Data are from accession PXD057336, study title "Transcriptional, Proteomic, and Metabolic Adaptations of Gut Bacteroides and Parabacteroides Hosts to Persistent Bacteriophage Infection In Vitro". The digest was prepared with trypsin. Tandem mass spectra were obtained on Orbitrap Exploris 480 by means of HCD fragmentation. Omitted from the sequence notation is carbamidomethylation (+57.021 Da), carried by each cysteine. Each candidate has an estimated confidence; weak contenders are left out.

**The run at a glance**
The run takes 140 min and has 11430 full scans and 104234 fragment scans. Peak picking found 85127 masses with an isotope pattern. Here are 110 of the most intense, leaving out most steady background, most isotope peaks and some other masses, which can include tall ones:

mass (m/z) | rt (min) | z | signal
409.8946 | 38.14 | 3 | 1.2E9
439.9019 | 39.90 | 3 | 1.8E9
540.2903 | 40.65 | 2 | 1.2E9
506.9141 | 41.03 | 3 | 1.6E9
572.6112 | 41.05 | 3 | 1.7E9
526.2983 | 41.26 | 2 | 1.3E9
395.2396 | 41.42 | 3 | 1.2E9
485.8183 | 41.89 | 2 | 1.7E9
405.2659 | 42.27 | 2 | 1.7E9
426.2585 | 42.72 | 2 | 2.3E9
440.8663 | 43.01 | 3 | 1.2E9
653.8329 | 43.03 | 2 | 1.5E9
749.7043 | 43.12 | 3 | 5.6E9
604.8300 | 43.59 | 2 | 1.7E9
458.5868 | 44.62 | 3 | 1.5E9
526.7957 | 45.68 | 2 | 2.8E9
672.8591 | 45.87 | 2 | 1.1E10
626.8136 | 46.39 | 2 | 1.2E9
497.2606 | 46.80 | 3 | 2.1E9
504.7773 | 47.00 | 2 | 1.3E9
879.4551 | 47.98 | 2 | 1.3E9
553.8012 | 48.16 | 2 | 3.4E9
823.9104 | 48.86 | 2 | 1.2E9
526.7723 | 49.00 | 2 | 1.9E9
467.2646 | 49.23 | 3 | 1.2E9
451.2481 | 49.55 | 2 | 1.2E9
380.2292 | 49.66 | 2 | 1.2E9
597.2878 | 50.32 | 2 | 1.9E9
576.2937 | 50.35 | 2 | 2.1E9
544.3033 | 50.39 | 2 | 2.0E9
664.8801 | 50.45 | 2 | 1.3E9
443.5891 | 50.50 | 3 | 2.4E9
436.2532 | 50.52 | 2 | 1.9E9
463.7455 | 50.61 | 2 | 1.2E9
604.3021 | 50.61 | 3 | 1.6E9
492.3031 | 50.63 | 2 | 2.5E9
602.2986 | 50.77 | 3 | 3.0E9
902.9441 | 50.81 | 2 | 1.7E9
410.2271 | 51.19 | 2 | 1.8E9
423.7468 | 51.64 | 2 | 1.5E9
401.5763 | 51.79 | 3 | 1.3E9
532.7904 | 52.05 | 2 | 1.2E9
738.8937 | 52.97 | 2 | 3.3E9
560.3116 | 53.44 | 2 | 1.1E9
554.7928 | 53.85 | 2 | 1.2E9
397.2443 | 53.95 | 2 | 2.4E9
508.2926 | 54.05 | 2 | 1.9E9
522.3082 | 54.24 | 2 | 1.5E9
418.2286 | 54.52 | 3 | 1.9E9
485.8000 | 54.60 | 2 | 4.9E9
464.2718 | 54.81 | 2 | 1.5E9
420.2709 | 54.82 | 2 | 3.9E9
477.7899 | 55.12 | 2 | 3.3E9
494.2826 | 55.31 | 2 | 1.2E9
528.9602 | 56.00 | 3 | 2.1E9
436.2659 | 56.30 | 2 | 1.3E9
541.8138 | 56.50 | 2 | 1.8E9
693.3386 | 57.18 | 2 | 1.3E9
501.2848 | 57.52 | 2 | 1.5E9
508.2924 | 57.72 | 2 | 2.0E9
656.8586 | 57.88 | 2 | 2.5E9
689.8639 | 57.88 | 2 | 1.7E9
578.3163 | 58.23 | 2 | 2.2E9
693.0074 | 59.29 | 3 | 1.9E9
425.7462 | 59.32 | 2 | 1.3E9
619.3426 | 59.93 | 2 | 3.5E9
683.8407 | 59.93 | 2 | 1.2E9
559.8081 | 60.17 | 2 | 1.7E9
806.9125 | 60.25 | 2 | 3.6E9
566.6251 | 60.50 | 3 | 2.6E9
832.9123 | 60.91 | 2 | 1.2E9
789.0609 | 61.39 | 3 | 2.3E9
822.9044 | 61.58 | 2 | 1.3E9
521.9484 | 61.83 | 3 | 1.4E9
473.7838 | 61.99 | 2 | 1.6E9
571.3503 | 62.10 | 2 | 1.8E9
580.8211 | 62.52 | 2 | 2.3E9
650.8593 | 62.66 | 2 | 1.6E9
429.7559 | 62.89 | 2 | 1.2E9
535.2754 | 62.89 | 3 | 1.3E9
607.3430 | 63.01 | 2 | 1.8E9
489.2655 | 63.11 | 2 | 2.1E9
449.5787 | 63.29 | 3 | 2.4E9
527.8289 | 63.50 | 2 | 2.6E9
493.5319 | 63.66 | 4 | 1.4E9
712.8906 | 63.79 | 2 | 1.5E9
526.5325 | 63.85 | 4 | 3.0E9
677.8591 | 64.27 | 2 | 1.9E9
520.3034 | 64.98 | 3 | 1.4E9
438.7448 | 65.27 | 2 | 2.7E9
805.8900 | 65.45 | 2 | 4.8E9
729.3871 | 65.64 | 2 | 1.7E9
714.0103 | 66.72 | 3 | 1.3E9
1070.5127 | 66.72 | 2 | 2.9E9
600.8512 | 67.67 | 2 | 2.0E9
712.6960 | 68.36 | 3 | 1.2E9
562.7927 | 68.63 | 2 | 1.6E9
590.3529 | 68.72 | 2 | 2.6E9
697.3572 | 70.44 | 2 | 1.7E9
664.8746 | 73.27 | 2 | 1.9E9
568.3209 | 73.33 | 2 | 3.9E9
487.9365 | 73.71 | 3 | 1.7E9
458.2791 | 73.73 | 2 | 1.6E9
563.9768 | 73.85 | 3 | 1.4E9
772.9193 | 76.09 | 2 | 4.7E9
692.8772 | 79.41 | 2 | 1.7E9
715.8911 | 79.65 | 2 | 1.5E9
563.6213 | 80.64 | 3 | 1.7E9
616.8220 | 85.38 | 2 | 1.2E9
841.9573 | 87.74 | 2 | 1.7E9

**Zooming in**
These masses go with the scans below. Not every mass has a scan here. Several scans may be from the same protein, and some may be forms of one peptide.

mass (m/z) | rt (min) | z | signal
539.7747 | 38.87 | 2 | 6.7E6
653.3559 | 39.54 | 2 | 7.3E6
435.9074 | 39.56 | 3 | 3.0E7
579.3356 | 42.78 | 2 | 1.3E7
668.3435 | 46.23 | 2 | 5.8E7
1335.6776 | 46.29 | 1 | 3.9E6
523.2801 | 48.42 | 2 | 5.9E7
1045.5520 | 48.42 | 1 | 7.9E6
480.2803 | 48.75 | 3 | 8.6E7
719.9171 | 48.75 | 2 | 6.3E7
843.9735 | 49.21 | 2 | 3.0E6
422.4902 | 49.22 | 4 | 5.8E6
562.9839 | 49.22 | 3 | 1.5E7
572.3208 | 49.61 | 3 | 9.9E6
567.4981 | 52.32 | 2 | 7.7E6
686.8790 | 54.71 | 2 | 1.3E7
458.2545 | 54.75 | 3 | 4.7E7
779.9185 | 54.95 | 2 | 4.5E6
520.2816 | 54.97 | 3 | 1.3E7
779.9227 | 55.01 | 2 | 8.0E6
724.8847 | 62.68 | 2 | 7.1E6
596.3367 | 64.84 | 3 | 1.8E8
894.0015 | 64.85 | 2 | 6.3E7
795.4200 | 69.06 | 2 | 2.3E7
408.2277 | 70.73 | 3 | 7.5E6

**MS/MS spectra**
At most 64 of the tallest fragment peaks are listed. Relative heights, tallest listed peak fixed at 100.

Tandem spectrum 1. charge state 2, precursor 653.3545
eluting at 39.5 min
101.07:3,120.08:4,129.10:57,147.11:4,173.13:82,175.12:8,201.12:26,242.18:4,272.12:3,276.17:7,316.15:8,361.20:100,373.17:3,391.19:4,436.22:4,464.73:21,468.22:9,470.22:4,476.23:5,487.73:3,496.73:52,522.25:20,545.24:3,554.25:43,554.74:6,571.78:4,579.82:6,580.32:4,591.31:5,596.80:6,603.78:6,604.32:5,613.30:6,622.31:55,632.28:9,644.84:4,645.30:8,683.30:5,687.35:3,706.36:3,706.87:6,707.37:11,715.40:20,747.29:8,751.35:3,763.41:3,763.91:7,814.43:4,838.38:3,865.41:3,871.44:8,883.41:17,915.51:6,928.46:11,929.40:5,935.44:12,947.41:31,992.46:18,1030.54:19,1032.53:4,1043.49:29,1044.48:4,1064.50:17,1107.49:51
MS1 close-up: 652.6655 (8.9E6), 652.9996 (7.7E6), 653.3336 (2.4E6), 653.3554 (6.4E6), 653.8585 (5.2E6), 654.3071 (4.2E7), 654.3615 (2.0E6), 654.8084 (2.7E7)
What each peak is:
mz,ion
147.11,y1 +K
715.40,y6
915.51,y8 +SL
1030.54,y9 +D
579.82,y10++ +K
276.17,b2 +FK
391.19,b3 +D
591.31,b5 +SL
129.10,y1-H2O
1043.49,b9-NH3
522.25,b9-NH3++
571.78,b10-NH3++
644.84,prec-NH3++
120.08,imm F
Candidate: FKDSLPEDKVK
ID confidence: strong, 90%
Not ruled out: none in contention
Source protein: SRPBCC family protein (DWX27_18225, A0A3E4ILS8, Bacteroides intestinalis)

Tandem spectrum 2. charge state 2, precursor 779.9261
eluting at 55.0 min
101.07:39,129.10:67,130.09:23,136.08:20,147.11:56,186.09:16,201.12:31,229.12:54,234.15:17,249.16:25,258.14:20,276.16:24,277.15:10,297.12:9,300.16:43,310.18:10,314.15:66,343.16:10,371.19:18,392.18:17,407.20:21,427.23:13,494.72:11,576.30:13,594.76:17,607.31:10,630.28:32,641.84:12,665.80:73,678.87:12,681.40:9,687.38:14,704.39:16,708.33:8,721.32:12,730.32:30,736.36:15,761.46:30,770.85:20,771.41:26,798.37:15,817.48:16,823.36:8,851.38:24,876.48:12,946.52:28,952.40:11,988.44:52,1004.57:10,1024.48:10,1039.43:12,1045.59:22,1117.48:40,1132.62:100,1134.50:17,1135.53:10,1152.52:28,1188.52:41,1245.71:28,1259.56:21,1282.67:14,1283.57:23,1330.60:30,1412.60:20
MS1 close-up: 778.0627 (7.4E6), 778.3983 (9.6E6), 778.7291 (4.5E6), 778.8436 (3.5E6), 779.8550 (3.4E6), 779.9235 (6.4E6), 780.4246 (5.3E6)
What each peak is:
mz,ion
147.11,y1 +K
234.15,y2 +S
576.30,y5 +NDL
704.39,y6 +K
817.48,y7 +I
946.52,y8 +E
1045.59,y9 +V
1132.62,y10 +S
1245.71,y11 +I
687.38,y12++ +Q
186.09,b2 +AN
314.15,b3 +Q
427.23,b4 +I
129.10,y1-H2O
130.09,y1-NH3
678.87,y12-NH3++
297.12,b3-NH3
771.41,prec-NH3++
101.07,imm Q
Candidate: ANQISVEIKNDLSK
ID confidence: very strong, 99%
Not ruled out: none in contention
Source protein: RNA polymerase Rpb6 (DWX27_09650, A0A3E4I3E9, Bacteroides intestinalis)
Likely interfering peptide: YIDYKDPEFLKK, charge 2, m/z 779.91; its peaks: b2 277.15, b3 392.18, b6 798.37, y7 876.48, y10 1282.67

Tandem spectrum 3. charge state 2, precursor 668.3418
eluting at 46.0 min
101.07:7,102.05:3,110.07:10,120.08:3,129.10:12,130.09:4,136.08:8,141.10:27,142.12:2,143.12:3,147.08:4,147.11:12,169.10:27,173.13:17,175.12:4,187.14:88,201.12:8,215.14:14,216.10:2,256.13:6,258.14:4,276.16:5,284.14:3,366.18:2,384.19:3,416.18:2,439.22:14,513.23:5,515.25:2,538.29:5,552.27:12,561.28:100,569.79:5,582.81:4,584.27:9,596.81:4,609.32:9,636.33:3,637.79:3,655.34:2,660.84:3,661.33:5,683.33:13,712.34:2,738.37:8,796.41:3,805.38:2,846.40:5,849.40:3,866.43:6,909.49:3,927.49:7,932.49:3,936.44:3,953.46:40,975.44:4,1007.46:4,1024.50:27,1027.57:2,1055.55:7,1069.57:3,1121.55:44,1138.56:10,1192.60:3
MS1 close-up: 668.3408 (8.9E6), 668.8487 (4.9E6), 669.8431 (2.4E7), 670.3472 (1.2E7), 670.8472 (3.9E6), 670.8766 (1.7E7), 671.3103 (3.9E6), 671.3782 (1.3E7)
What each peak is:
mz,ion
147.11,y1 +K
276.16,y2 +E
439.22,y3 +Y
538.29,y4 +V
609.32,y5 +A
738.37,y6 +E
866.43,y7 +Q
953.46,y8 +S
1024.50,y9 +A
1121.55,y10 +P
561.28,y10++
215.14,b2 +TI
129.10,y1-H2O
130.09,y1-NH3
258.14,y2-H2O
849.40,y7-NH3
936.44,y8-NH3
1007.46,y9-NH3
552.27,y10-H2O++
187.14,a2
141.10,internal PA-CO
169.10,internal PA
216.10,internal SQ
256.13,internal PAS
384.19,internal PASQ
513.23,internal PASQE
584.27,internal PASQEA
101.07,imm Q
102.05,imm E
136.08,imm Y
Candidate: TIPASQEAVYEK
ID confidence: very strong, 99%
Not ruled out: none in contention
Source protein: SRPBCC family protein (DWX27_18225, A0A3E4ILS8, Bacteroides intestinalis)

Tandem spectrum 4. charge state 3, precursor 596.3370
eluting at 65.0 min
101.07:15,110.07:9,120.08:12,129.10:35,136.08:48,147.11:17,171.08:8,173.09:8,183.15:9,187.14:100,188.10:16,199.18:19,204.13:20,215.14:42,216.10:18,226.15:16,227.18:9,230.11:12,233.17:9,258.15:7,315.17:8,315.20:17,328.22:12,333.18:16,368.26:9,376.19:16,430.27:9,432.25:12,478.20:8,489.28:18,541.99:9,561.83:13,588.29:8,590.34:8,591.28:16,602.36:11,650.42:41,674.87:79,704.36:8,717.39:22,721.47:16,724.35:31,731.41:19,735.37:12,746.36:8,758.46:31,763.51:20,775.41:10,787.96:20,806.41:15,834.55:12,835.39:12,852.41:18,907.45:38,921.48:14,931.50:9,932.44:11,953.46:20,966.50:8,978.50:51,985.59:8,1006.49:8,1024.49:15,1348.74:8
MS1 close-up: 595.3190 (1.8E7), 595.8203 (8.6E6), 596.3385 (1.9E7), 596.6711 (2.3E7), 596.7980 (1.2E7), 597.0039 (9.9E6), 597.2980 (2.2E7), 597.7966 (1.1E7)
What each peak is:
mz,ion
147.11,y1 +K
204.13,y2 +G
333.18,y3 +E
432.25,y4 +V
724.35,y6 +EY
852.41,y7 +Q
953.46,y8 +T
1024.49,y9 +A
650.42,b6
763.51,b7 +I
129.10,y1-H2O
315.17,y3-H2O
835.39,y7-NH3
1006.49,y9-H2O
183.15,a2
590.34,prec-H2O+++
328.22,internal TLI
101.07,imm Q
136.08,imm Y
Candidate: LPKPTLIATQEYVEGK
ID confidence: very strong, 99%
Not ruled out: none in contention
Source protein: RNA polymerase Rpb6 (DWX27_09650, A0A3E4I3E9, Bacteroides intestinalis)
Likely interfering peptide: NTGGFDIIGSGR, charge 2, m/z 597.30; its peaks: b2 216.10, y4 376.19, y5 489.28, y6 602.36, y7 717.39, y9 921.48, y10 978.50

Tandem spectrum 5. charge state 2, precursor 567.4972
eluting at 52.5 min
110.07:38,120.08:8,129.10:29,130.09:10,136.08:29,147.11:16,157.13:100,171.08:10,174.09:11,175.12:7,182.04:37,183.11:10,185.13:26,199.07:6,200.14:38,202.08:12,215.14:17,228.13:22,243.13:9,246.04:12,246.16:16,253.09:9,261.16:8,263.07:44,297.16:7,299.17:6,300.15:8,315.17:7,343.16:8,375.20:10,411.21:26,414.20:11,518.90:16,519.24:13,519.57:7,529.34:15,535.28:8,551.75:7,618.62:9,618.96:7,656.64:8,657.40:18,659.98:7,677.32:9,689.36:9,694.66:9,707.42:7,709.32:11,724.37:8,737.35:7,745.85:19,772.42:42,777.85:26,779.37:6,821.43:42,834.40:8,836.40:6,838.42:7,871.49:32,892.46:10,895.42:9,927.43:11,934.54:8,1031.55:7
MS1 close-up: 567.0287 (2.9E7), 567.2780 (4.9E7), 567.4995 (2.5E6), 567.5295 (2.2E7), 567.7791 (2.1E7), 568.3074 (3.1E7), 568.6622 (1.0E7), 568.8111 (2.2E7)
What each peak is: none
Candidate: unknown

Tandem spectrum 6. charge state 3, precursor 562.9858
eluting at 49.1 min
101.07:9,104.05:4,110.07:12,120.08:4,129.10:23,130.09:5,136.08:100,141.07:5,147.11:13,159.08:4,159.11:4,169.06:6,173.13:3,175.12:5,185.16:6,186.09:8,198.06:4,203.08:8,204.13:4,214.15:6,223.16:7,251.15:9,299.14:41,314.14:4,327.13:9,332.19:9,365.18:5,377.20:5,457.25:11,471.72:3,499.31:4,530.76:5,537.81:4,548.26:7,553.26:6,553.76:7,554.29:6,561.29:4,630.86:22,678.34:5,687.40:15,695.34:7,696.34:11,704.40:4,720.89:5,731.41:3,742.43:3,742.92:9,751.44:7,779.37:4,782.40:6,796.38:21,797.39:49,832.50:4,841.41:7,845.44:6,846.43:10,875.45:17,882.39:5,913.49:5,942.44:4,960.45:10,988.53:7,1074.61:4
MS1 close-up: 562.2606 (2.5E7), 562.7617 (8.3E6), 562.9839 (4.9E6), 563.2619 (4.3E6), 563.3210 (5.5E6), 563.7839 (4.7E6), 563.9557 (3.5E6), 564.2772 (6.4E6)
Relative to scan 2, this peptide measures about 128.10 Da heavier. The peaks in common include that scan's b2, b3 and y1. Moved by the same mass, divided by the ion's charge: scan 2's y5 to 704.40 (y6 here), y6 to 832.50 (y7 here), y8 to 1074.61 (y9 here), y12++ to 751.44 (y13++ here).
What each peak is:
mz,ion
147.11,y1 +K
704.40,y6
832.50,y7 +K
1074.61,y9 +EI
537.81,y9++
630.86,y11++ +SV
687.40,y12++ +I
751.44,y13++ +Q
186.09,b2 +AN
314.14,b3 +Q
129.10,y1-H2O
130.09,y1-NH3
742.43,y13-H2O++
742.92,y13-NH3++
169.06,b2-NH3
101.07,imm Q
Candidate: ANQISVEIKNDLSKK
ID confidence: very strong, 99%
Not ruled out: none in contention
Source protein: RNA polymerase Rpb6 (DWX27_09650, A0A3E4I3E9, Bacteroides intestinalis)

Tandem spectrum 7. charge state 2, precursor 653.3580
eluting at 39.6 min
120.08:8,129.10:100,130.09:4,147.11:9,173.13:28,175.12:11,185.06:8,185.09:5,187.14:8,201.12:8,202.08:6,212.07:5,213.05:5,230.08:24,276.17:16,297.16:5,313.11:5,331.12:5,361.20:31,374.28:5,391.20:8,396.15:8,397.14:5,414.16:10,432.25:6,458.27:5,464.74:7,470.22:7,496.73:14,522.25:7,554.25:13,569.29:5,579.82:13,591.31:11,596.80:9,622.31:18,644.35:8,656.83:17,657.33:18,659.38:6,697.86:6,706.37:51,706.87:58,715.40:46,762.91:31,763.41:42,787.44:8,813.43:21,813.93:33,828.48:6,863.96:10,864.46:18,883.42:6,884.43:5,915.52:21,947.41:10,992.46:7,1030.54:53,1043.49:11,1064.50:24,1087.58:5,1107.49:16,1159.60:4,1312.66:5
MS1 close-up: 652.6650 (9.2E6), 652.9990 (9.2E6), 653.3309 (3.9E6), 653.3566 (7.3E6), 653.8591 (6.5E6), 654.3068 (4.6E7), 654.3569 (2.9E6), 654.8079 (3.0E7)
Same precursor as scan 1 and at about the same time. Shared peaks include scan 1's b2, b3, b5, y1, y6, y8, y9 and y10++.
What each peak is:
mz,ion
147.11,y1 +K
374.28,y3 +KV
715.40,y6 +PED
828.48,y7 +L
915.52,y8 +S
1030.54,y9 +D
579.82,y10++ +K
276.17,b2 +FK
391.20,b3 +D
591.31,b5 +SL
1159.60,b10
129.10,y1-H2O
130.09,y1-NH3
644.35,prec-H2O++
470.22,internal PEDK
569.29,internal PEDKV
120.08,imm F
Candidate: FKDSLPEDKVK
ID confidence: very strong, 99%
Not ruled out: none in contention
Source protein: SRPBCC family protein (DWX27_18225, A0A3E4ILS8, Bacteroides intestinalis)

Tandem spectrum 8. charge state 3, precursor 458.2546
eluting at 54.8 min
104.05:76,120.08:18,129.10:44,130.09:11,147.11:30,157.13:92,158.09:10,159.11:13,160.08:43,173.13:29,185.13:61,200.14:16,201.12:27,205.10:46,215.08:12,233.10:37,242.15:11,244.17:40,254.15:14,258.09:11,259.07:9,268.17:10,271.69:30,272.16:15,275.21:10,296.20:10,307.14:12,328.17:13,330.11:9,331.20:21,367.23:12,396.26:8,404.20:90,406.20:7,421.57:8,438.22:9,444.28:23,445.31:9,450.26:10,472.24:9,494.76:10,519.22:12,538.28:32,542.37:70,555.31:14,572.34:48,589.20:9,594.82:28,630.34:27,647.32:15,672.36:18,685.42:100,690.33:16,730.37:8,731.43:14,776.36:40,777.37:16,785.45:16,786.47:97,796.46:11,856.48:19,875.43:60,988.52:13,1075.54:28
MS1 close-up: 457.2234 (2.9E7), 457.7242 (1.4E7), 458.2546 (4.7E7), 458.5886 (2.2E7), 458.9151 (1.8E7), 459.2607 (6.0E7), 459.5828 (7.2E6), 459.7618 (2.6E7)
What each peak is:
mz,ion
147.11,y1 +K
307.14,y2 +C
404.20,y3 +P
519.22,y4 +D
647.32,y5 +K
776.36,y6 +E
875.43,y7 +V
438.22,y7++
988.52,y8 +I
494.76,y8++
1075.54,y9 +S
538.28,y9++
594.82,y10++ +L
630.34,y11++ +A
185.13,b2 +IA
129.10,y1-H2O
130.09,y1-NH3
367.23,b4-H2O
157.13,a2
254.15,internal ALS-H2O
272.16,internal ALS
472.24,internal VEKD
Candidate: IALSIVEKDPCK
ID confidence: very strong, 99%
Not ruled out: none in contention
Source protein: SRPBCC family protein (DWX27_18225, A0A3E4ILS8, Bacteroides intestinalis)

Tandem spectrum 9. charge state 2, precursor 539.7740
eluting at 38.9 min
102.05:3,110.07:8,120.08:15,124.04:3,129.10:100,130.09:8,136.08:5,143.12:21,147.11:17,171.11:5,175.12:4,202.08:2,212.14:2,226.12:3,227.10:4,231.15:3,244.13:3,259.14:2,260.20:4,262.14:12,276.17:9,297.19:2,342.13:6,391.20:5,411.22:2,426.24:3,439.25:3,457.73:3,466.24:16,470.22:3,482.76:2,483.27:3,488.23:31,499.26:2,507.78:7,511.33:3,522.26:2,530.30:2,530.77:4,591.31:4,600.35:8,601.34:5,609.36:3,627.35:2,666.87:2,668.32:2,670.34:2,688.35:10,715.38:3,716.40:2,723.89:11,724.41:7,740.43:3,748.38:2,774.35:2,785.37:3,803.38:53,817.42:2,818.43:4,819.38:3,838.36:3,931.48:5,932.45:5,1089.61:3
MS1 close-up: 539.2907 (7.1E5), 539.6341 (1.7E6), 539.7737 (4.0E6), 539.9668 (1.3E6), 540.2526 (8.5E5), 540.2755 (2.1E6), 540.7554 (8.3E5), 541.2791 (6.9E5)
Compared with scan 1, this peptide measures about 227.16 Da lighter. The peaks in common include scan 1's b2, b3, b5 and y1. Shifted by that mass, divided by the ion's charge: that scan's y6 to 488.23 (y4 here), y8 to 688.35 (y6 here), y9 to 803.38 (y7 here), y10++ to 466.24 (y8++ here).
What each peak is:
mz,ion
147.11,y1 +K
262.14,y2 +D
488.23,y4 +PE
688.35,y6 +SL
803.38,y7 +D
931.48,y8 +K
466.24,y8++
276.17,b2 +FK
391.20,b3 +D
591.31,b5 +SL
817.42,b7 +PE
129.10,y1-H2O
130.09,y1-NH3
244.13,y2-H2O
470.22,y4-H2O
785.37,y7-H2O
457.73,y8-NH3++
259.14,b2-NH3
530.77,prec-H2O++
227.10,internal PE
342.13,internal PED
102.05,imm E
120.08,imm F
Candidate: FKDSLPEDK
ID confidence: very strong, 99%
Not ruled out: none in contention
Source protein: SRPBCC family protein (DWX27_18225, A0A3E4ILS8, Bacteroides intestinalis)

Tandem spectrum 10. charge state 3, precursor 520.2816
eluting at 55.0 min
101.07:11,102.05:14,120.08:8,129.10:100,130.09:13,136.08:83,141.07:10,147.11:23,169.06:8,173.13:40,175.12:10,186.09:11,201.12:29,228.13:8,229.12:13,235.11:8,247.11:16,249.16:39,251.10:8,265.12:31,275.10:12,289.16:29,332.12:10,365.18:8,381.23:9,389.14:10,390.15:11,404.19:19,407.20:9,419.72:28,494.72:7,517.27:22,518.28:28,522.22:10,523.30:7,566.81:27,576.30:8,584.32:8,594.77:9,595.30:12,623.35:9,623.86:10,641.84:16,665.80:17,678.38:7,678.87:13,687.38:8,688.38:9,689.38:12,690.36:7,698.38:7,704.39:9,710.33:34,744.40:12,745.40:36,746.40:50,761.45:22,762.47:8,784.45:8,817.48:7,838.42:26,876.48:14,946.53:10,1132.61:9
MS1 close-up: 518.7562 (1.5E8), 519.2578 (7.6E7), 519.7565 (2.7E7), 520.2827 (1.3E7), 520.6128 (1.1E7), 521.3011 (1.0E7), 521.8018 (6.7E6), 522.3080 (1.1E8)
Same neutral mass as scan 2, at another charge and at about the same time. Recurring here: scan 2's b2, y1, y5, y6, y7, y8 and y12++.
What each peak is:
mz,ion
147.11,y1 +K
576.30,y5
704.39,y6 +K
817.48,y7 +I
946.53,y8 +E
523.30,y9++ +V
566.81,y10++ +S
623.35,y11++ +I
687.38,y12++ +Q
744.40,y13++ +N
186.09,b2 +AN
129.10,y1-H2O
130.09,y1-NH3
678.38,y12-H2O++
678.87,y12-NH3++
169.06,b2-NH3
838.42,b8-NH3
101.07,imm Q
102.05,imm E
623.86,y11++ isotope
Candidate: ANQISVEIKNDLSK
ID confidence: strong, 90%
Not ruled out: none in contention
Source protein: RNA polymerase Rpb6 (DWX27_09650, A0A3E4I3E9, Bacteroides intestinalis)

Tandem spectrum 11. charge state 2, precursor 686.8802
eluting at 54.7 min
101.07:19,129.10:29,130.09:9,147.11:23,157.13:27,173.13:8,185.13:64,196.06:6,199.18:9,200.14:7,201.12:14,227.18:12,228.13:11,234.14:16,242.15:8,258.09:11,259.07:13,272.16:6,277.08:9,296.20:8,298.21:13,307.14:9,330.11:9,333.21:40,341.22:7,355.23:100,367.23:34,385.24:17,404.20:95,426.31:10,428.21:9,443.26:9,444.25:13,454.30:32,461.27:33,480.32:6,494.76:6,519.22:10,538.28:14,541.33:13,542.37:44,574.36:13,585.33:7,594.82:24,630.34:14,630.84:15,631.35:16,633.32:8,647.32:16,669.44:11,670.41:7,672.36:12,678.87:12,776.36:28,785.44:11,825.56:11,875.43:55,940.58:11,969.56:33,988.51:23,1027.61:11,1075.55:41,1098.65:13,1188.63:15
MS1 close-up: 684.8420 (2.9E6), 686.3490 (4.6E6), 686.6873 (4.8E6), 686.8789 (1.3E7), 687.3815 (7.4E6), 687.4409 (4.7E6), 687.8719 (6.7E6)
Same neutral mass as scan 8, at another charge and at about the same time. Shared peaks include that scan's y6, y7, y8, y8++, y9, y9++, y10++ and y11++.
What each peak is:
mz,ion
147.11,y1 +K
307.14,y2 +C
404.20,y3 +P
519.22,y4 +D
647.32,y5 +K
776.36,y6 +E
875.43,y7 +V
988.51,y8 +I
494.76,y8++
1075.55,y9 +S
538.28,y9++
1188.63,y10 +L
594.82,y10++
630.34,y11++ +A
185.13,b2 +IA
298.21,b3 +L
385.24,b4 +S
969.56,b9
129.10,y1-H2O
130.09,y1-NH3
367.23,b4-H2O
480.32,b5-H2O
157.13,a2
173.13,internal LS-CO
201.12,internal LS
258.09,internal PC
272.16,internal ALS
630.84,y11++ isotope
631.35,y11++ 2nd isotope
Candidate: IALSIVEKDPCK
ID confidence: very strong, 99%
Not ruled out: none in contention
Source protein: SRPBCC family protein (DWX27_18225, A0A3E4ILS8, Bacteroides intestinalis)

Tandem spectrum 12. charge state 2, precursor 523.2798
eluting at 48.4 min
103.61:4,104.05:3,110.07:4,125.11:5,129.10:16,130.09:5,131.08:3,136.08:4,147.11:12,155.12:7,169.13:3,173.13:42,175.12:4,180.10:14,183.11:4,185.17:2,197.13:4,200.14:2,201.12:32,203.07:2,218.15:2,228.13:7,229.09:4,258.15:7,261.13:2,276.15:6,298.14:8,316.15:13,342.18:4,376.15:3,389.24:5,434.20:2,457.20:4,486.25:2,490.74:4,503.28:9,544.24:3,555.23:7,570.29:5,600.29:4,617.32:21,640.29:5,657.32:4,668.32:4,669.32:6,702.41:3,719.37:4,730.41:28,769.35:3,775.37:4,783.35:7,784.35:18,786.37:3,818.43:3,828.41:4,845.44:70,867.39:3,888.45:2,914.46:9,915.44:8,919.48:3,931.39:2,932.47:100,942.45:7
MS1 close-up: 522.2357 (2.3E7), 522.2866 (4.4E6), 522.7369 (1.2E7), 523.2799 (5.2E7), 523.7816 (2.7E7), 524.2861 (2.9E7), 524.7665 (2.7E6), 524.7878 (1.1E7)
What each peak is:
mz,ion
147.11,y1 +K
276.15,y2 +E
389.24,y3 +L
503.28,y4 +N
617.32,y5 +N
730.41,y6 +L
845.44,y7 +D
932.47,y8 +S
201.12,b2 +LS
316.15,b3 +D
657.32,b6 +LNN
129.10,y1-H2O
130.09,y1-NH3
258.15,y2-H2O
486.25,y4-NH3
600.29,y5-NH3
828.41,y7-NH3
914.46,y8-H2O
915.44,y8-NH3
183.11,b2-H2O
298.14,b3-H2O
640.29,b6-NH3
173.13,a2
200.14,internal LN-CO
203.07,internal SD
228.13,internal LN
229.09,internal NN
342.18,internal LNN
Candidate: LSDLNNLEK
ID confidence: very strong, 99%
Not ruled out: none in contention
Source protein: SRPBCC family protein (DWX27_18225, A0A3E4ILS8, Bacteroides intestinalis)
Likely interfering peptide: LM[+15.9949]DIGCYR, charge 2, m/z 522.24; its peaks: y1 175.12, b2 261.13, b3 376.15, y4 555.23, y5 668.32, y6 783.35

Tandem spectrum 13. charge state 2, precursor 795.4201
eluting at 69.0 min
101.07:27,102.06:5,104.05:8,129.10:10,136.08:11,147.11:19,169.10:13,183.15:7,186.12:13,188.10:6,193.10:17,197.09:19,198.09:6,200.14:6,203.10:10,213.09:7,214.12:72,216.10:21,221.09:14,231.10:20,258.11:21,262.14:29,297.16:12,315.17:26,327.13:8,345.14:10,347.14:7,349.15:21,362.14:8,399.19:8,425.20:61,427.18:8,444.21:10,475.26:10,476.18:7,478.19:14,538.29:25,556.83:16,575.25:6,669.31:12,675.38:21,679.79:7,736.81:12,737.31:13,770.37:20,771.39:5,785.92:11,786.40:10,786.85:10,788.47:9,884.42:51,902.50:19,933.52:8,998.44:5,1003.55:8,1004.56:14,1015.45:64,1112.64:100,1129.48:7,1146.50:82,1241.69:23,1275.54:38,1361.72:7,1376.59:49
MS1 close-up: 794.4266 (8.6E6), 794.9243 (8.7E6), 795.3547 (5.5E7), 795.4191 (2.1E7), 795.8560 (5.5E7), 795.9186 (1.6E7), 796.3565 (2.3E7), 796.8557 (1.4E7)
What each peak is:
mz,ion
475.26,y4
675.38,y6 +TV
788.47,y7 +L
902.50,y8 +N
1112.64,y10 +PI
556.83,y10++
1241.69,y11 +E
221.09,b2 +GY
349.15,b3 +Q
478.19,b4 +E
575.25,b5 +P
193.10,a2
101.07,imm Q
102.06,imm E
136.08,imm Y
Candidate: GYQEPINLTVSNVR
ID confidence: very strong, 99%
Not ruled out: none in contention
Source protein: Endolytic murein transglycosylase (mltG, A0A6N2RTV9, Bacteroides intestinalis)
Likely interfering peptide: VNTEMMNTMIYDK, charge 2, m/z 795.35; its peaks: y1 147.11, b2 214.12, y2 262.14, b3 315.17, y3 425.20, b4 444.21, y4 538.29, y7 884.42, y9 1146.50, y10 1275.54, y11 1376.59

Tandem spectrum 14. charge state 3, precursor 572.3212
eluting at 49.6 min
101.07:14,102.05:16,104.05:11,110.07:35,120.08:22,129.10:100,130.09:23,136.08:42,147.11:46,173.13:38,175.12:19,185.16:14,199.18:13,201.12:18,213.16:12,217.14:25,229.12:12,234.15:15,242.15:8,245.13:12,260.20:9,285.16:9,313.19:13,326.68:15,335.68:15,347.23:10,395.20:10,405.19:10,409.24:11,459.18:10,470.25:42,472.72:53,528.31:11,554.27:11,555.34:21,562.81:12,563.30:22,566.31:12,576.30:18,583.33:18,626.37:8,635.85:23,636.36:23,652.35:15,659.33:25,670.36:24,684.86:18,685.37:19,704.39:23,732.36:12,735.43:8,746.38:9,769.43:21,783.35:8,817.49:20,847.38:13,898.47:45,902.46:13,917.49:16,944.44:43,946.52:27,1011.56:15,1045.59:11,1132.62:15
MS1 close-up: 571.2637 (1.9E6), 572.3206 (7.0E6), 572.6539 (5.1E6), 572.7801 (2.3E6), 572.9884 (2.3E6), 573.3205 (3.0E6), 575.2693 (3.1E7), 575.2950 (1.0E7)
Compared with scan 2, the neutral mass is about 156.10 Da heavier. Recurring here: scan 2's y1, y2, y5, y6, y8, y9 and y10. Moved by the same mass: that scan's b3 to 470.25 (b4 here), b4 to 583.33 (b5 here).
What each peak is:
mz,ion
147.11,y1 +K
234.15,y2 +S
347.23,y3 +L
576.30,y5 +ND
704.39,y6 +K
409.24,y7++ +I
946.52,y8 +E
1045.59,y9 +V
1132.62,y10 +S
470.25,b4
583.33,b5 +I
670.36,b6 +S
335.68,b6++
769.43,b7 +V
898.47,b8 +E
1011.56,b9 +I
684.86,b12++ +KND
129.10,y1-H2O
130.09,y1-NH3
652.35,b6-H2O
326.68,b6-H2O++
555.34,a5
566.31,prec-H2O+++
101.07,imm Q
102.05,imm E
685.37,b12++ isotope
Candidate: RANQISVEIKNDLSK
ID confidence: very strong, 99%
Not ruled out: none in contention
Source protein: RNA polymerase Rpb6 (DWX27_09650, A0A3E4I3E9, Bacteroides intestinalis)

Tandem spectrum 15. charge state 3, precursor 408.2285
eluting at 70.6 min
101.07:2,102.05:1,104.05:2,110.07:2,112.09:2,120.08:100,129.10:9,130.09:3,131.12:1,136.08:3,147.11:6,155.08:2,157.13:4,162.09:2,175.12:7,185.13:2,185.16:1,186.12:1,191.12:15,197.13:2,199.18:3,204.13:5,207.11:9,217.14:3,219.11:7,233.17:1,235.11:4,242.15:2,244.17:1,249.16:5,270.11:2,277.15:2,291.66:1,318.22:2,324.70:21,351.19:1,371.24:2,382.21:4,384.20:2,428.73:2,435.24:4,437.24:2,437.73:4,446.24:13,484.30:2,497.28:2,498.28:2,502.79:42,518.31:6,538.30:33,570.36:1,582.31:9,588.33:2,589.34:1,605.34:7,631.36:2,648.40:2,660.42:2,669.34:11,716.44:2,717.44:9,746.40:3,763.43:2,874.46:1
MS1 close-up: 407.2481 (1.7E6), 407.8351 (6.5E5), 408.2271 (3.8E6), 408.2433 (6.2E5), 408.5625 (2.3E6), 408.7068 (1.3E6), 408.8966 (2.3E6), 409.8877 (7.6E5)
What each peak is:
mz,ion
175.12,y1 +R
648.40,y5
324.70,y5++
763.43,y6 +D
382.21,y6++
446.24,y7++ +Q
502.79,y8++ +L
538.30,y9++ +A
219.11,b2 +FA
484.30,y4-NH3
631.36,y5-NH3
746.40,y6-NH3
437.24,y7-H2O++
437.73,y7-NH3++
191.12,a2
157.13,internal AL-CO
185.13,internal AL
242.15,internal LQ
101.07,imm Q
112.09,imm R-NH3
120.08,imm F
Candidate: FALQDFGLRR
ID confidence: very strong, 99%
Not ruled out: none in contention
Source protein: Endolytic murein transglycosylase (mltG, A0A6N2RTV9, Bacteroides intestinalis)

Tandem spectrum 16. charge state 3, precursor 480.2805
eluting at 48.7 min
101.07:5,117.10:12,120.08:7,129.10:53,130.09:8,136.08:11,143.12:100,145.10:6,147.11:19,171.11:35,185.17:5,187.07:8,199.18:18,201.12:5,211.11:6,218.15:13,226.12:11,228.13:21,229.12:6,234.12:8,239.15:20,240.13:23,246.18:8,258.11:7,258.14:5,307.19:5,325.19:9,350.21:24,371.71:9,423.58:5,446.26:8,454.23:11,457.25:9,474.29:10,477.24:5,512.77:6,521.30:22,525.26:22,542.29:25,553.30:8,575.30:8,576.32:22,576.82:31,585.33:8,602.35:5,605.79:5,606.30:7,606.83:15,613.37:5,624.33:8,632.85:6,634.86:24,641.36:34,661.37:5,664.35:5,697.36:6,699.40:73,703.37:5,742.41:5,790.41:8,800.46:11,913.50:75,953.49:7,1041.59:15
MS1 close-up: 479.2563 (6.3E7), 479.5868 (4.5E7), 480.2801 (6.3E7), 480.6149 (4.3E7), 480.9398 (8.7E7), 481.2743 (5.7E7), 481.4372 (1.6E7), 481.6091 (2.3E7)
What each peak is:
mz,ion
147.11,y1 +K
446.26,y4 +GLE
575.30,y5 +E
703.37,y6 +Q
913.50,y8 +PL
457.25,y8++
1041.59,y9 +K
521.30,y9++
585.33,y10++ +Q
634.86,y11++ +V
423.58,y11+++
171.11,b2 +GL
129.10,y1-H2O
130.09,y1-NH3
258.14,y2-H2O
576.32,y10-H2O++
576.82,y10-NH3++
143.12,a2
525.26,internal PLQEG
101.07,imm Q
Candidate: GLVQKPLQEGLEK
ID confidence: very strong, 99%
Not ruled out: none in contention
Source protein: SRPBCC family protein (DWX27_18225, A0A3E4ILS8, Bacteroides intestinalis)
Likely interfering peptide: KALDNVTPQVEVK, charge 3, m/z 480.94; its peaks: y2 246.18, y4 474.29, b5 542.29, y5 602.35, b6 641.36, y6 699.40, b7 742.41, y7 800.46

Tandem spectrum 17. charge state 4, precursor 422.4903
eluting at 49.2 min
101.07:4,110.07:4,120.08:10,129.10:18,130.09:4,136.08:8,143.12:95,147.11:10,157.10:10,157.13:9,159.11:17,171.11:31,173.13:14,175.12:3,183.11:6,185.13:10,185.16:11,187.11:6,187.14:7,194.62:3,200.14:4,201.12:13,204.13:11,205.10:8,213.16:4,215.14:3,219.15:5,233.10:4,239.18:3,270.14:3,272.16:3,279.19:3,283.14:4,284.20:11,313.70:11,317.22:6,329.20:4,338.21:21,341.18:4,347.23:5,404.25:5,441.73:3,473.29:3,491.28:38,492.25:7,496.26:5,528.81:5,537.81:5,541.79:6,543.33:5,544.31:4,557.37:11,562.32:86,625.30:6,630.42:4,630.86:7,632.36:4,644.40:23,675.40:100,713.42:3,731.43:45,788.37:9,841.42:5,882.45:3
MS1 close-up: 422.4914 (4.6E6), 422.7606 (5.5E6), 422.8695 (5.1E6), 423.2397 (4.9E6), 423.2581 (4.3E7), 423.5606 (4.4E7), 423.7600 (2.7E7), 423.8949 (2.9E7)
Same neutral mass as scan 6, at another charge and at about the same time. The peaks in common include scan 6's y1, y9++ and y11++.
What each peak is:
mz,ion
147.11,y1 +K
159.11,y4+++ +LSK
473.29,y8++
537.81,y9++ +E
630.86,y11++ +SV
129.10,y1-H2O
130.09,y1-NH3
528.81,y9-H2O++
101.07,imm Q
Candidate: ANQISVEIKNDLSKK
ID confidence: strong, 90%
Not ruled out: none in contention
Source protein: RNA polymerase Rpb6 (DWX27_09650, A0A3E4I3E9, Bacteroides intestinalis)

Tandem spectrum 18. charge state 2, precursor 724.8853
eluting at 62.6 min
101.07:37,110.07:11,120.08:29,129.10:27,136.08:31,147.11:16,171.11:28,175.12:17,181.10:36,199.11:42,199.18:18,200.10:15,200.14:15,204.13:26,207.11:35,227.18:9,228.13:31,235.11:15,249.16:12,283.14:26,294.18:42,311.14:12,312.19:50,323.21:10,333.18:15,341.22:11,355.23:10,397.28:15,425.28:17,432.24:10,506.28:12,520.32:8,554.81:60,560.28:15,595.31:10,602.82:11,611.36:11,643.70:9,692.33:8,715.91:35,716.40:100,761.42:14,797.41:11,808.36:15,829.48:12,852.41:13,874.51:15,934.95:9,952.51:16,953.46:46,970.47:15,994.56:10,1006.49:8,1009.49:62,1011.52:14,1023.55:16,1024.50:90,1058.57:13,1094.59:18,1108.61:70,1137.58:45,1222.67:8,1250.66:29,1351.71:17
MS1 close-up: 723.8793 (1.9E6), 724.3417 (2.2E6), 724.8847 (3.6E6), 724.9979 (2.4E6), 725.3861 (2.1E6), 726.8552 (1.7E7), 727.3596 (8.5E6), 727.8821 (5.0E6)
Compared with scan 4, the neutral mass is about 338.23 Da lighter. The peaks in common include scan 4's y1, y2, y3, y4, y7, y8 and y9. Shifted by that mass: that scan's b6 to 312.19 (b3 here), b7 to 425.28 (b4 here).
What each peak is:
mz,ion
147.11,y1 +K
204.13,y2 +G
333.18,y3 +E
432.24,y4 +V
595.31,y5 +Y
852.41,y7 +QE
953.46,y8 +T
1024.50,y9 +A
1137.58,y10 +I
1250.66,y11 +L
1351.71,y12 +T
199.11,b2 +PT
312.19,b3 +L
425.28,b4 +I
129.10,y1-H2O
1006.49,y9-H2O
181.10,b2-H2O
294.18,b3-H2O
171.11,a2
397.28,a4
101.07,imm Q
136.08,imm Y
Candidate: PTLIATQEYVEGK
ID confidence: very strong, 99%
Not ruled out: none in contention
Source protein: RNA polymerase Rpb6 (DWX27_09650, A0A3E4I3E9, Bacteroides intestinalis)

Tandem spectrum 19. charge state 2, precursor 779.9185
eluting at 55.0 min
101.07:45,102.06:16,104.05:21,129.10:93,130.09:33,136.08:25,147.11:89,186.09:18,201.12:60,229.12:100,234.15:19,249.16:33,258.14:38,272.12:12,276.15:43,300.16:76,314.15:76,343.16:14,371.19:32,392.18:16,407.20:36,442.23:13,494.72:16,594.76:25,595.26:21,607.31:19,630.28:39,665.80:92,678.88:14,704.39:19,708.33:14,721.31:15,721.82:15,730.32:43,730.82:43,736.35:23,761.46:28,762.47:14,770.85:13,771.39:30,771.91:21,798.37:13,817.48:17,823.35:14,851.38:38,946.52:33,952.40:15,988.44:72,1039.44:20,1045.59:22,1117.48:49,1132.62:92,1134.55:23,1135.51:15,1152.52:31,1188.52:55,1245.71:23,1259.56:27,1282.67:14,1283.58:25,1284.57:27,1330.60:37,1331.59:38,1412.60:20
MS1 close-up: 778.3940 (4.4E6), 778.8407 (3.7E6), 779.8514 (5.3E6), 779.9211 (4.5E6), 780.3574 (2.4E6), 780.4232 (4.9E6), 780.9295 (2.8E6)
Same neutral mass as scan 10, in a different charge state and at about the same time. Recurring here: scan 10's b2, y1, y6, y7 and y8.
What each peak is:
mz,ion
147.11,y1 +K
234.15,y2 +S
704.39,y6
817.48,y7 +I
946.52,y8 +E
1045.59,y9 +V
1132.62,y10 +S
1245.71,y11 +I
186.09,b2 +AN
314.15,b3 +Q
129.10,y1-H2O
130.09,y1-NH3
678.88,y12-NH3++
101.07,imm Q
102.06,imm E
Candidate: ANQISVEIKNDLSK
ID confidence: strong, 90%
Not ruled out: none in contention
Source protein: RNA polymerase Rpb6 (DWX27_09650, A0A3E4I3E9, Bacteroides intestinalis)
Likely interfering peptide: YIDYKDPEFLKK, charge 2, m/z 779.91; its peaks: b3 392.18, y6 761.46, b6 798.37, y10 1282.67

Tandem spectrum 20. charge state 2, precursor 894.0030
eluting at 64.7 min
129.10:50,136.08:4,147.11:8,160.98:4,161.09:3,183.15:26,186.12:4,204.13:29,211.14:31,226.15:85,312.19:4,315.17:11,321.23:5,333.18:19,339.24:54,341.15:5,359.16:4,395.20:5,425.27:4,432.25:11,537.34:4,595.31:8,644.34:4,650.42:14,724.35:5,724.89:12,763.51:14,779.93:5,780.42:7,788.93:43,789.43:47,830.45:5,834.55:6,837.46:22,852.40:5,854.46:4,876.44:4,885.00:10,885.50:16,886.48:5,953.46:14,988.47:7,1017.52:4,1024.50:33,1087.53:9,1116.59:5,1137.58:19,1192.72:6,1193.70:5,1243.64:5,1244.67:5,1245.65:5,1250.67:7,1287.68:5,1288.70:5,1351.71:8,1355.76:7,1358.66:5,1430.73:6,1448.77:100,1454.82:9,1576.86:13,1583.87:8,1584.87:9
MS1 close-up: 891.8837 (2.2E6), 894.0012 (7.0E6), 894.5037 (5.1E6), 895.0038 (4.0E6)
Same neutral mass as scan 4, in a different charge state and at about the same time. Shared peaks include that scan's y1, y2, y3, y4, y6, y7, y8 and y9.
What each peak is:
mz,ion
147.11,y1 +K
204.13,y2 +G
333.18,y3 +E
432.25,y4 +V
595.31,y5 +Y
724.35,y6 +E
852.40,y7 +Q
953.46,y8 +T
1024.50,y9 +A
1137.58,y10 +I
1250.67,y11 +L
1351.71,y12 +T
1448.77,y13 +P
724.89,y13++
1576.86,y14 +K
788.93,y14++
837.46,y15++ +P
211.14,b2 +LP
339.24,b3 +K
537.34,b5 +PT
650.42,b6 +L
763.51,b7 +I
834.55,b8 +A
1355.76,b12
1454.82,b13 +V
1583.87,b14 +E
129.10,y1-H2O
186.12,y2-H2O
315.17,y3-H2O
779.93,y14-H2O++
780.42,y14-NH3++
321.23,b3-H2O
183.15,a2
885.00,prec-H2O++
885.50,prec-NH3++
226.15,internal PK
312.19,internal PTL
341.15,internal TQE-H2O
359.16,internal TQE
425.27,internal PTLI
136.08,imm Y
789.43,y14++ isotope
1584.87,b14 isotope
Candidate: LPKPTLIATQEYVEGK
ID confidence: very strong, 99%
Not ruled out: none in contention
Source protein: RNA polymerase Rpb6 (DWX27_09650, A0A3E4I3E9, Bacteroides intestinalis)

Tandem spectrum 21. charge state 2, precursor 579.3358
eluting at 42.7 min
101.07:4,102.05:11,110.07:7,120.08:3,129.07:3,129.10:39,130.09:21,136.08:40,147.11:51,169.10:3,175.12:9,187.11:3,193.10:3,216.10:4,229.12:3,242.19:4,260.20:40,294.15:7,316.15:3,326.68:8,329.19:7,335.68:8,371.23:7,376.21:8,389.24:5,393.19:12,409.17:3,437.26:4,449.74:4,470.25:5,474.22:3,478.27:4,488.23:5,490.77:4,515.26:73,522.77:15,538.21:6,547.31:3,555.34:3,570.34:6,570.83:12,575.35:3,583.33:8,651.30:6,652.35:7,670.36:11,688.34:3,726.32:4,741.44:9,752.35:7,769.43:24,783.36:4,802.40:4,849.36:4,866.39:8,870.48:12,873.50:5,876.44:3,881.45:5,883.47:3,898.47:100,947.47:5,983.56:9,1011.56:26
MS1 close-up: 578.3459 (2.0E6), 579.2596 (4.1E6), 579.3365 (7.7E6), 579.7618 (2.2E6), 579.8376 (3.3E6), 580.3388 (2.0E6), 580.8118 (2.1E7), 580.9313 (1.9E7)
Compared with scan 14, the neutral mass is about 557.28 Da lighter. Recurring here: scan 14's b4, b5, b6, b6++, b7, b8, b9 and y1. Shifted by that mass: that scan's y8 to 389.24 (y3 here), y10 to 575.35 (y5 here).
What each peak is:
mz,ion
147.11,y1 +K
260.20,y2 +I
389.24,y3 +E
575.35,y5 +SV
470.25,b4
583.33,b5 +I
670.36,b6 +S
335.68,b6++
769.43,b7 +V
898.47,b8 +E
449.74,b8++
1011.56,b9 +I
129.10,y1-H2O
130.09,y1-NH3
242.19,y2-H2O
371.23,y3-H2O
652.35,b6-H2O
326.68,b6-H2O++
376.21,b7-H2O++
881.45,b8-NH3
555.34,a5
741.44,a7
870.48,a8
983.56,a9
570.83,prec-NH3++
169.10,internal SV-H2O
187.11,internal SV
229.12,internal VE
316.15,internal SVE
101.07,imm Q
102.05,imm E
Candidate: RANQISVEIK
ID confidence: very strong, 99%
Not ruled out: none in contention
Source protein: RNA polymerase Rpb6 (DWX27_09650, A0A3E4I3E9, Bacteroides intestinalis)
Likely interfering peptide: AGYNTIEDM[+15.9949]K, charge 2, m/z 579.26; its peaks: b2 129.07, y2 294.15, y3 409.17, y5 651.30, y6 752.35, y7 866.39

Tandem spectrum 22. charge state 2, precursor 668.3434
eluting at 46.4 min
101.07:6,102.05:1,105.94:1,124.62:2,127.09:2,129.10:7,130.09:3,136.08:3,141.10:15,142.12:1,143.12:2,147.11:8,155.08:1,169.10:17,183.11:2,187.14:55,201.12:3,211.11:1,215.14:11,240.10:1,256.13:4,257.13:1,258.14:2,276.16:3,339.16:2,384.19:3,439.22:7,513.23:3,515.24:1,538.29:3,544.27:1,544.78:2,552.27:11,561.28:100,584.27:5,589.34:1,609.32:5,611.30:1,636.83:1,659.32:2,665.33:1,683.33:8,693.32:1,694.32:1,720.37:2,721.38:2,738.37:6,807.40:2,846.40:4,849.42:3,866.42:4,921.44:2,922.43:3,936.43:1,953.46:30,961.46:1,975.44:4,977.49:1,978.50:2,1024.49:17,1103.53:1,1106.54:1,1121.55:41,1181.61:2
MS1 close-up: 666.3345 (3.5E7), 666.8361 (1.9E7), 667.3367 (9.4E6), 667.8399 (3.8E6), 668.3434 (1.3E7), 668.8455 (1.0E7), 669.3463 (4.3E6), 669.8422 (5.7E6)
Same precursor as scan 3 and at about the same time. Shared peaks include scan 3's y4, y5, y6, y7, y8, y9, y10 and y10++.
What each peak is:
mz,ion
147.11,y1 +K
276.16,y2 +E
439.22,y3 +Y
538.29,y4 +V
609.32,y5 +A
738.37,y6 +E
866.42,y7 +Q
953.46,y8 +S
1024.49,y9 +A
1121.55,y10 +P
561.28,y10++
215.14,b2 +TI
129.10,y1-H2O
130.09,y1-NH3
258.14,y2-H2O
936.43,y8-NH3
1103.53,y10-H2O
552.27,y10-H2O++
187.14,a2
141.10,internal PA-CO
169.10,internal PA
256.13,internal PAS
384.19,internal PASQ
513.23,internal PASQE
584.27,internal PASQEA
101.07,imm Q
102.05,imm E
136.08,imm Y
Candidate: TIPASQEAVYEK
ID confidence: very strong, 99%
Not ruled out: none in contention
Source protein: SRPBCC family protein (DWX27_18225, A0A3E4ILS8, Bacteroides intestinalis)

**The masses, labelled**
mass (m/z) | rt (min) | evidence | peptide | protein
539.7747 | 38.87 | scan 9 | FKDSLPEDK | SRPBCC family protein (A0A3E4ILS8)
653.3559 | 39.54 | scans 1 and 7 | FKDSLPEDKVK | SRPBCC family protein (A0A3E4ILS8)
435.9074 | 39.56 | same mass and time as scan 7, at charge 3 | FKDSLPEDKVK | SRPBCC family protein (A0A3E4ILS8)
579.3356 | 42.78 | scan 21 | RANQISVEIK | RNA polymerase Rpb6 (A0A3E4I3E9)
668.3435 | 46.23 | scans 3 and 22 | TIPASQEAVYEK | SRPBCC family protein (A0A3E4ILS8)
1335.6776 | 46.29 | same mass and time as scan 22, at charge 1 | TIPASQEAVYEK | SRPBCC family protein (A0A3E4ILS8)
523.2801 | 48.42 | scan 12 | LSDLNNLEK | SRPBCC family protein (A0A3E4ILS8)
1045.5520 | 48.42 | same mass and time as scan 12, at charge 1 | LSDLNNLEK | SRPBCC family protein (A0A3E4ILS8)
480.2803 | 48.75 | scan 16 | GLVQKPLQEGLEK | SRPBCC family protein (A0A3E4ILS8)
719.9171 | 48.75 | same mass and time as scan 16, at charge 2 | GLVQKPLQEGLEK | SRPBCC family protein (A0A3E4ILS8)
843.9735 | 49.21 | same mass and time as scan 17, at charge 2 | ANQISVEIKNDLSKK | RNA polymerase Rpb6 (A0A3E4I3E9)
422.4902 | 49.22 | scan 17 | ANQISVEIKNDLSKK | RNA polymerase Rpb6 (A0A3E4I3E9)
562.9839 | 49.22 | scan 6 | ANQISVEIKNDLSKK | RNA polymerase Rpb6 (A0A3E4I3E9)
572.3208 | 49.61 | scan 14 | RANQISVEIKNDLSK | RNA polymerase Rpb6 (A0A3E4I3E9)
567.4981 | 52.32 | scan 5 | no label | -
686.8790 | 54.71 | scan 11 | IALSIVEKDPCK | SRPBCC family protein (A0A3E4ILS8)
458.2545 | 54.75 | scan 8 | IALSIVEKDPCK | SRPBCC family protein (A0A3E4ILS8)
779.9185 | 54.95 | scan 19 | ANQISVEIKNDLSK | RNA polymerase Rpb6 (A0A3E4I3E9)
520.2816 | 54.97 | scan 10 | ANQISVEIKNDLSK | RNA polymerase Rpb6 (A0A3E4I3E9)
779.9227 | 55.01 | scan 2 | ANQISVEIKNDLSK | RNA polymerase Rpb6 (A0A3E4I3E9)
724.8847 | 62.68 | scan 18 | PTLIATQEYVEGK | RNA polymerase Rpb6 (A0A3E4I3E9)
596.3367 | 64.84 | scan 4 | LPKPTLIATQEYVEGK | RNA polymerase Rpb6 (A0A3E4I3E9)
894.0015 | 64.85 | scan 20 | LPKPTLIATQEYVEGK | RNA polymerase Rpb6 (A0A3E4I3E9)
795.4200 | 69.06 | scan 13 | GYQEPINLTVSNVR | mltG
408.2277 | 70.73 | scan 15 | FALQDFGLRR | mltG

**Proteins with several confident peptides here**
- Scans 1, 3, 7, 8, 9, 11, 12, 16 and 22: 6 peptides of SRPBCC family protein (DWX27_18225, A0A3E4ILS8, Bacteroides intestinalis). These scans cover residues 10-41, 60-71 and 114-126 of its 136 residues.
- Scans 2, 4, 6, 10, 14, 17, 18, 19, 20 and 21: 6 peptides of RNA polymerase Rpb6 (DWX27_09650, A0A3E4I3E9, Bacteroides intestinalis). These scans cover residues 37-52 and 82-97 of its 111 residues.
- Scans 13 and 15: 2 peptides of Endolytic murein transglycosylase (mltG, A0A6N2RTV9, Bacteroides intestinalis). These scans cover residues 107-120 and 252-261 of its 345 residues.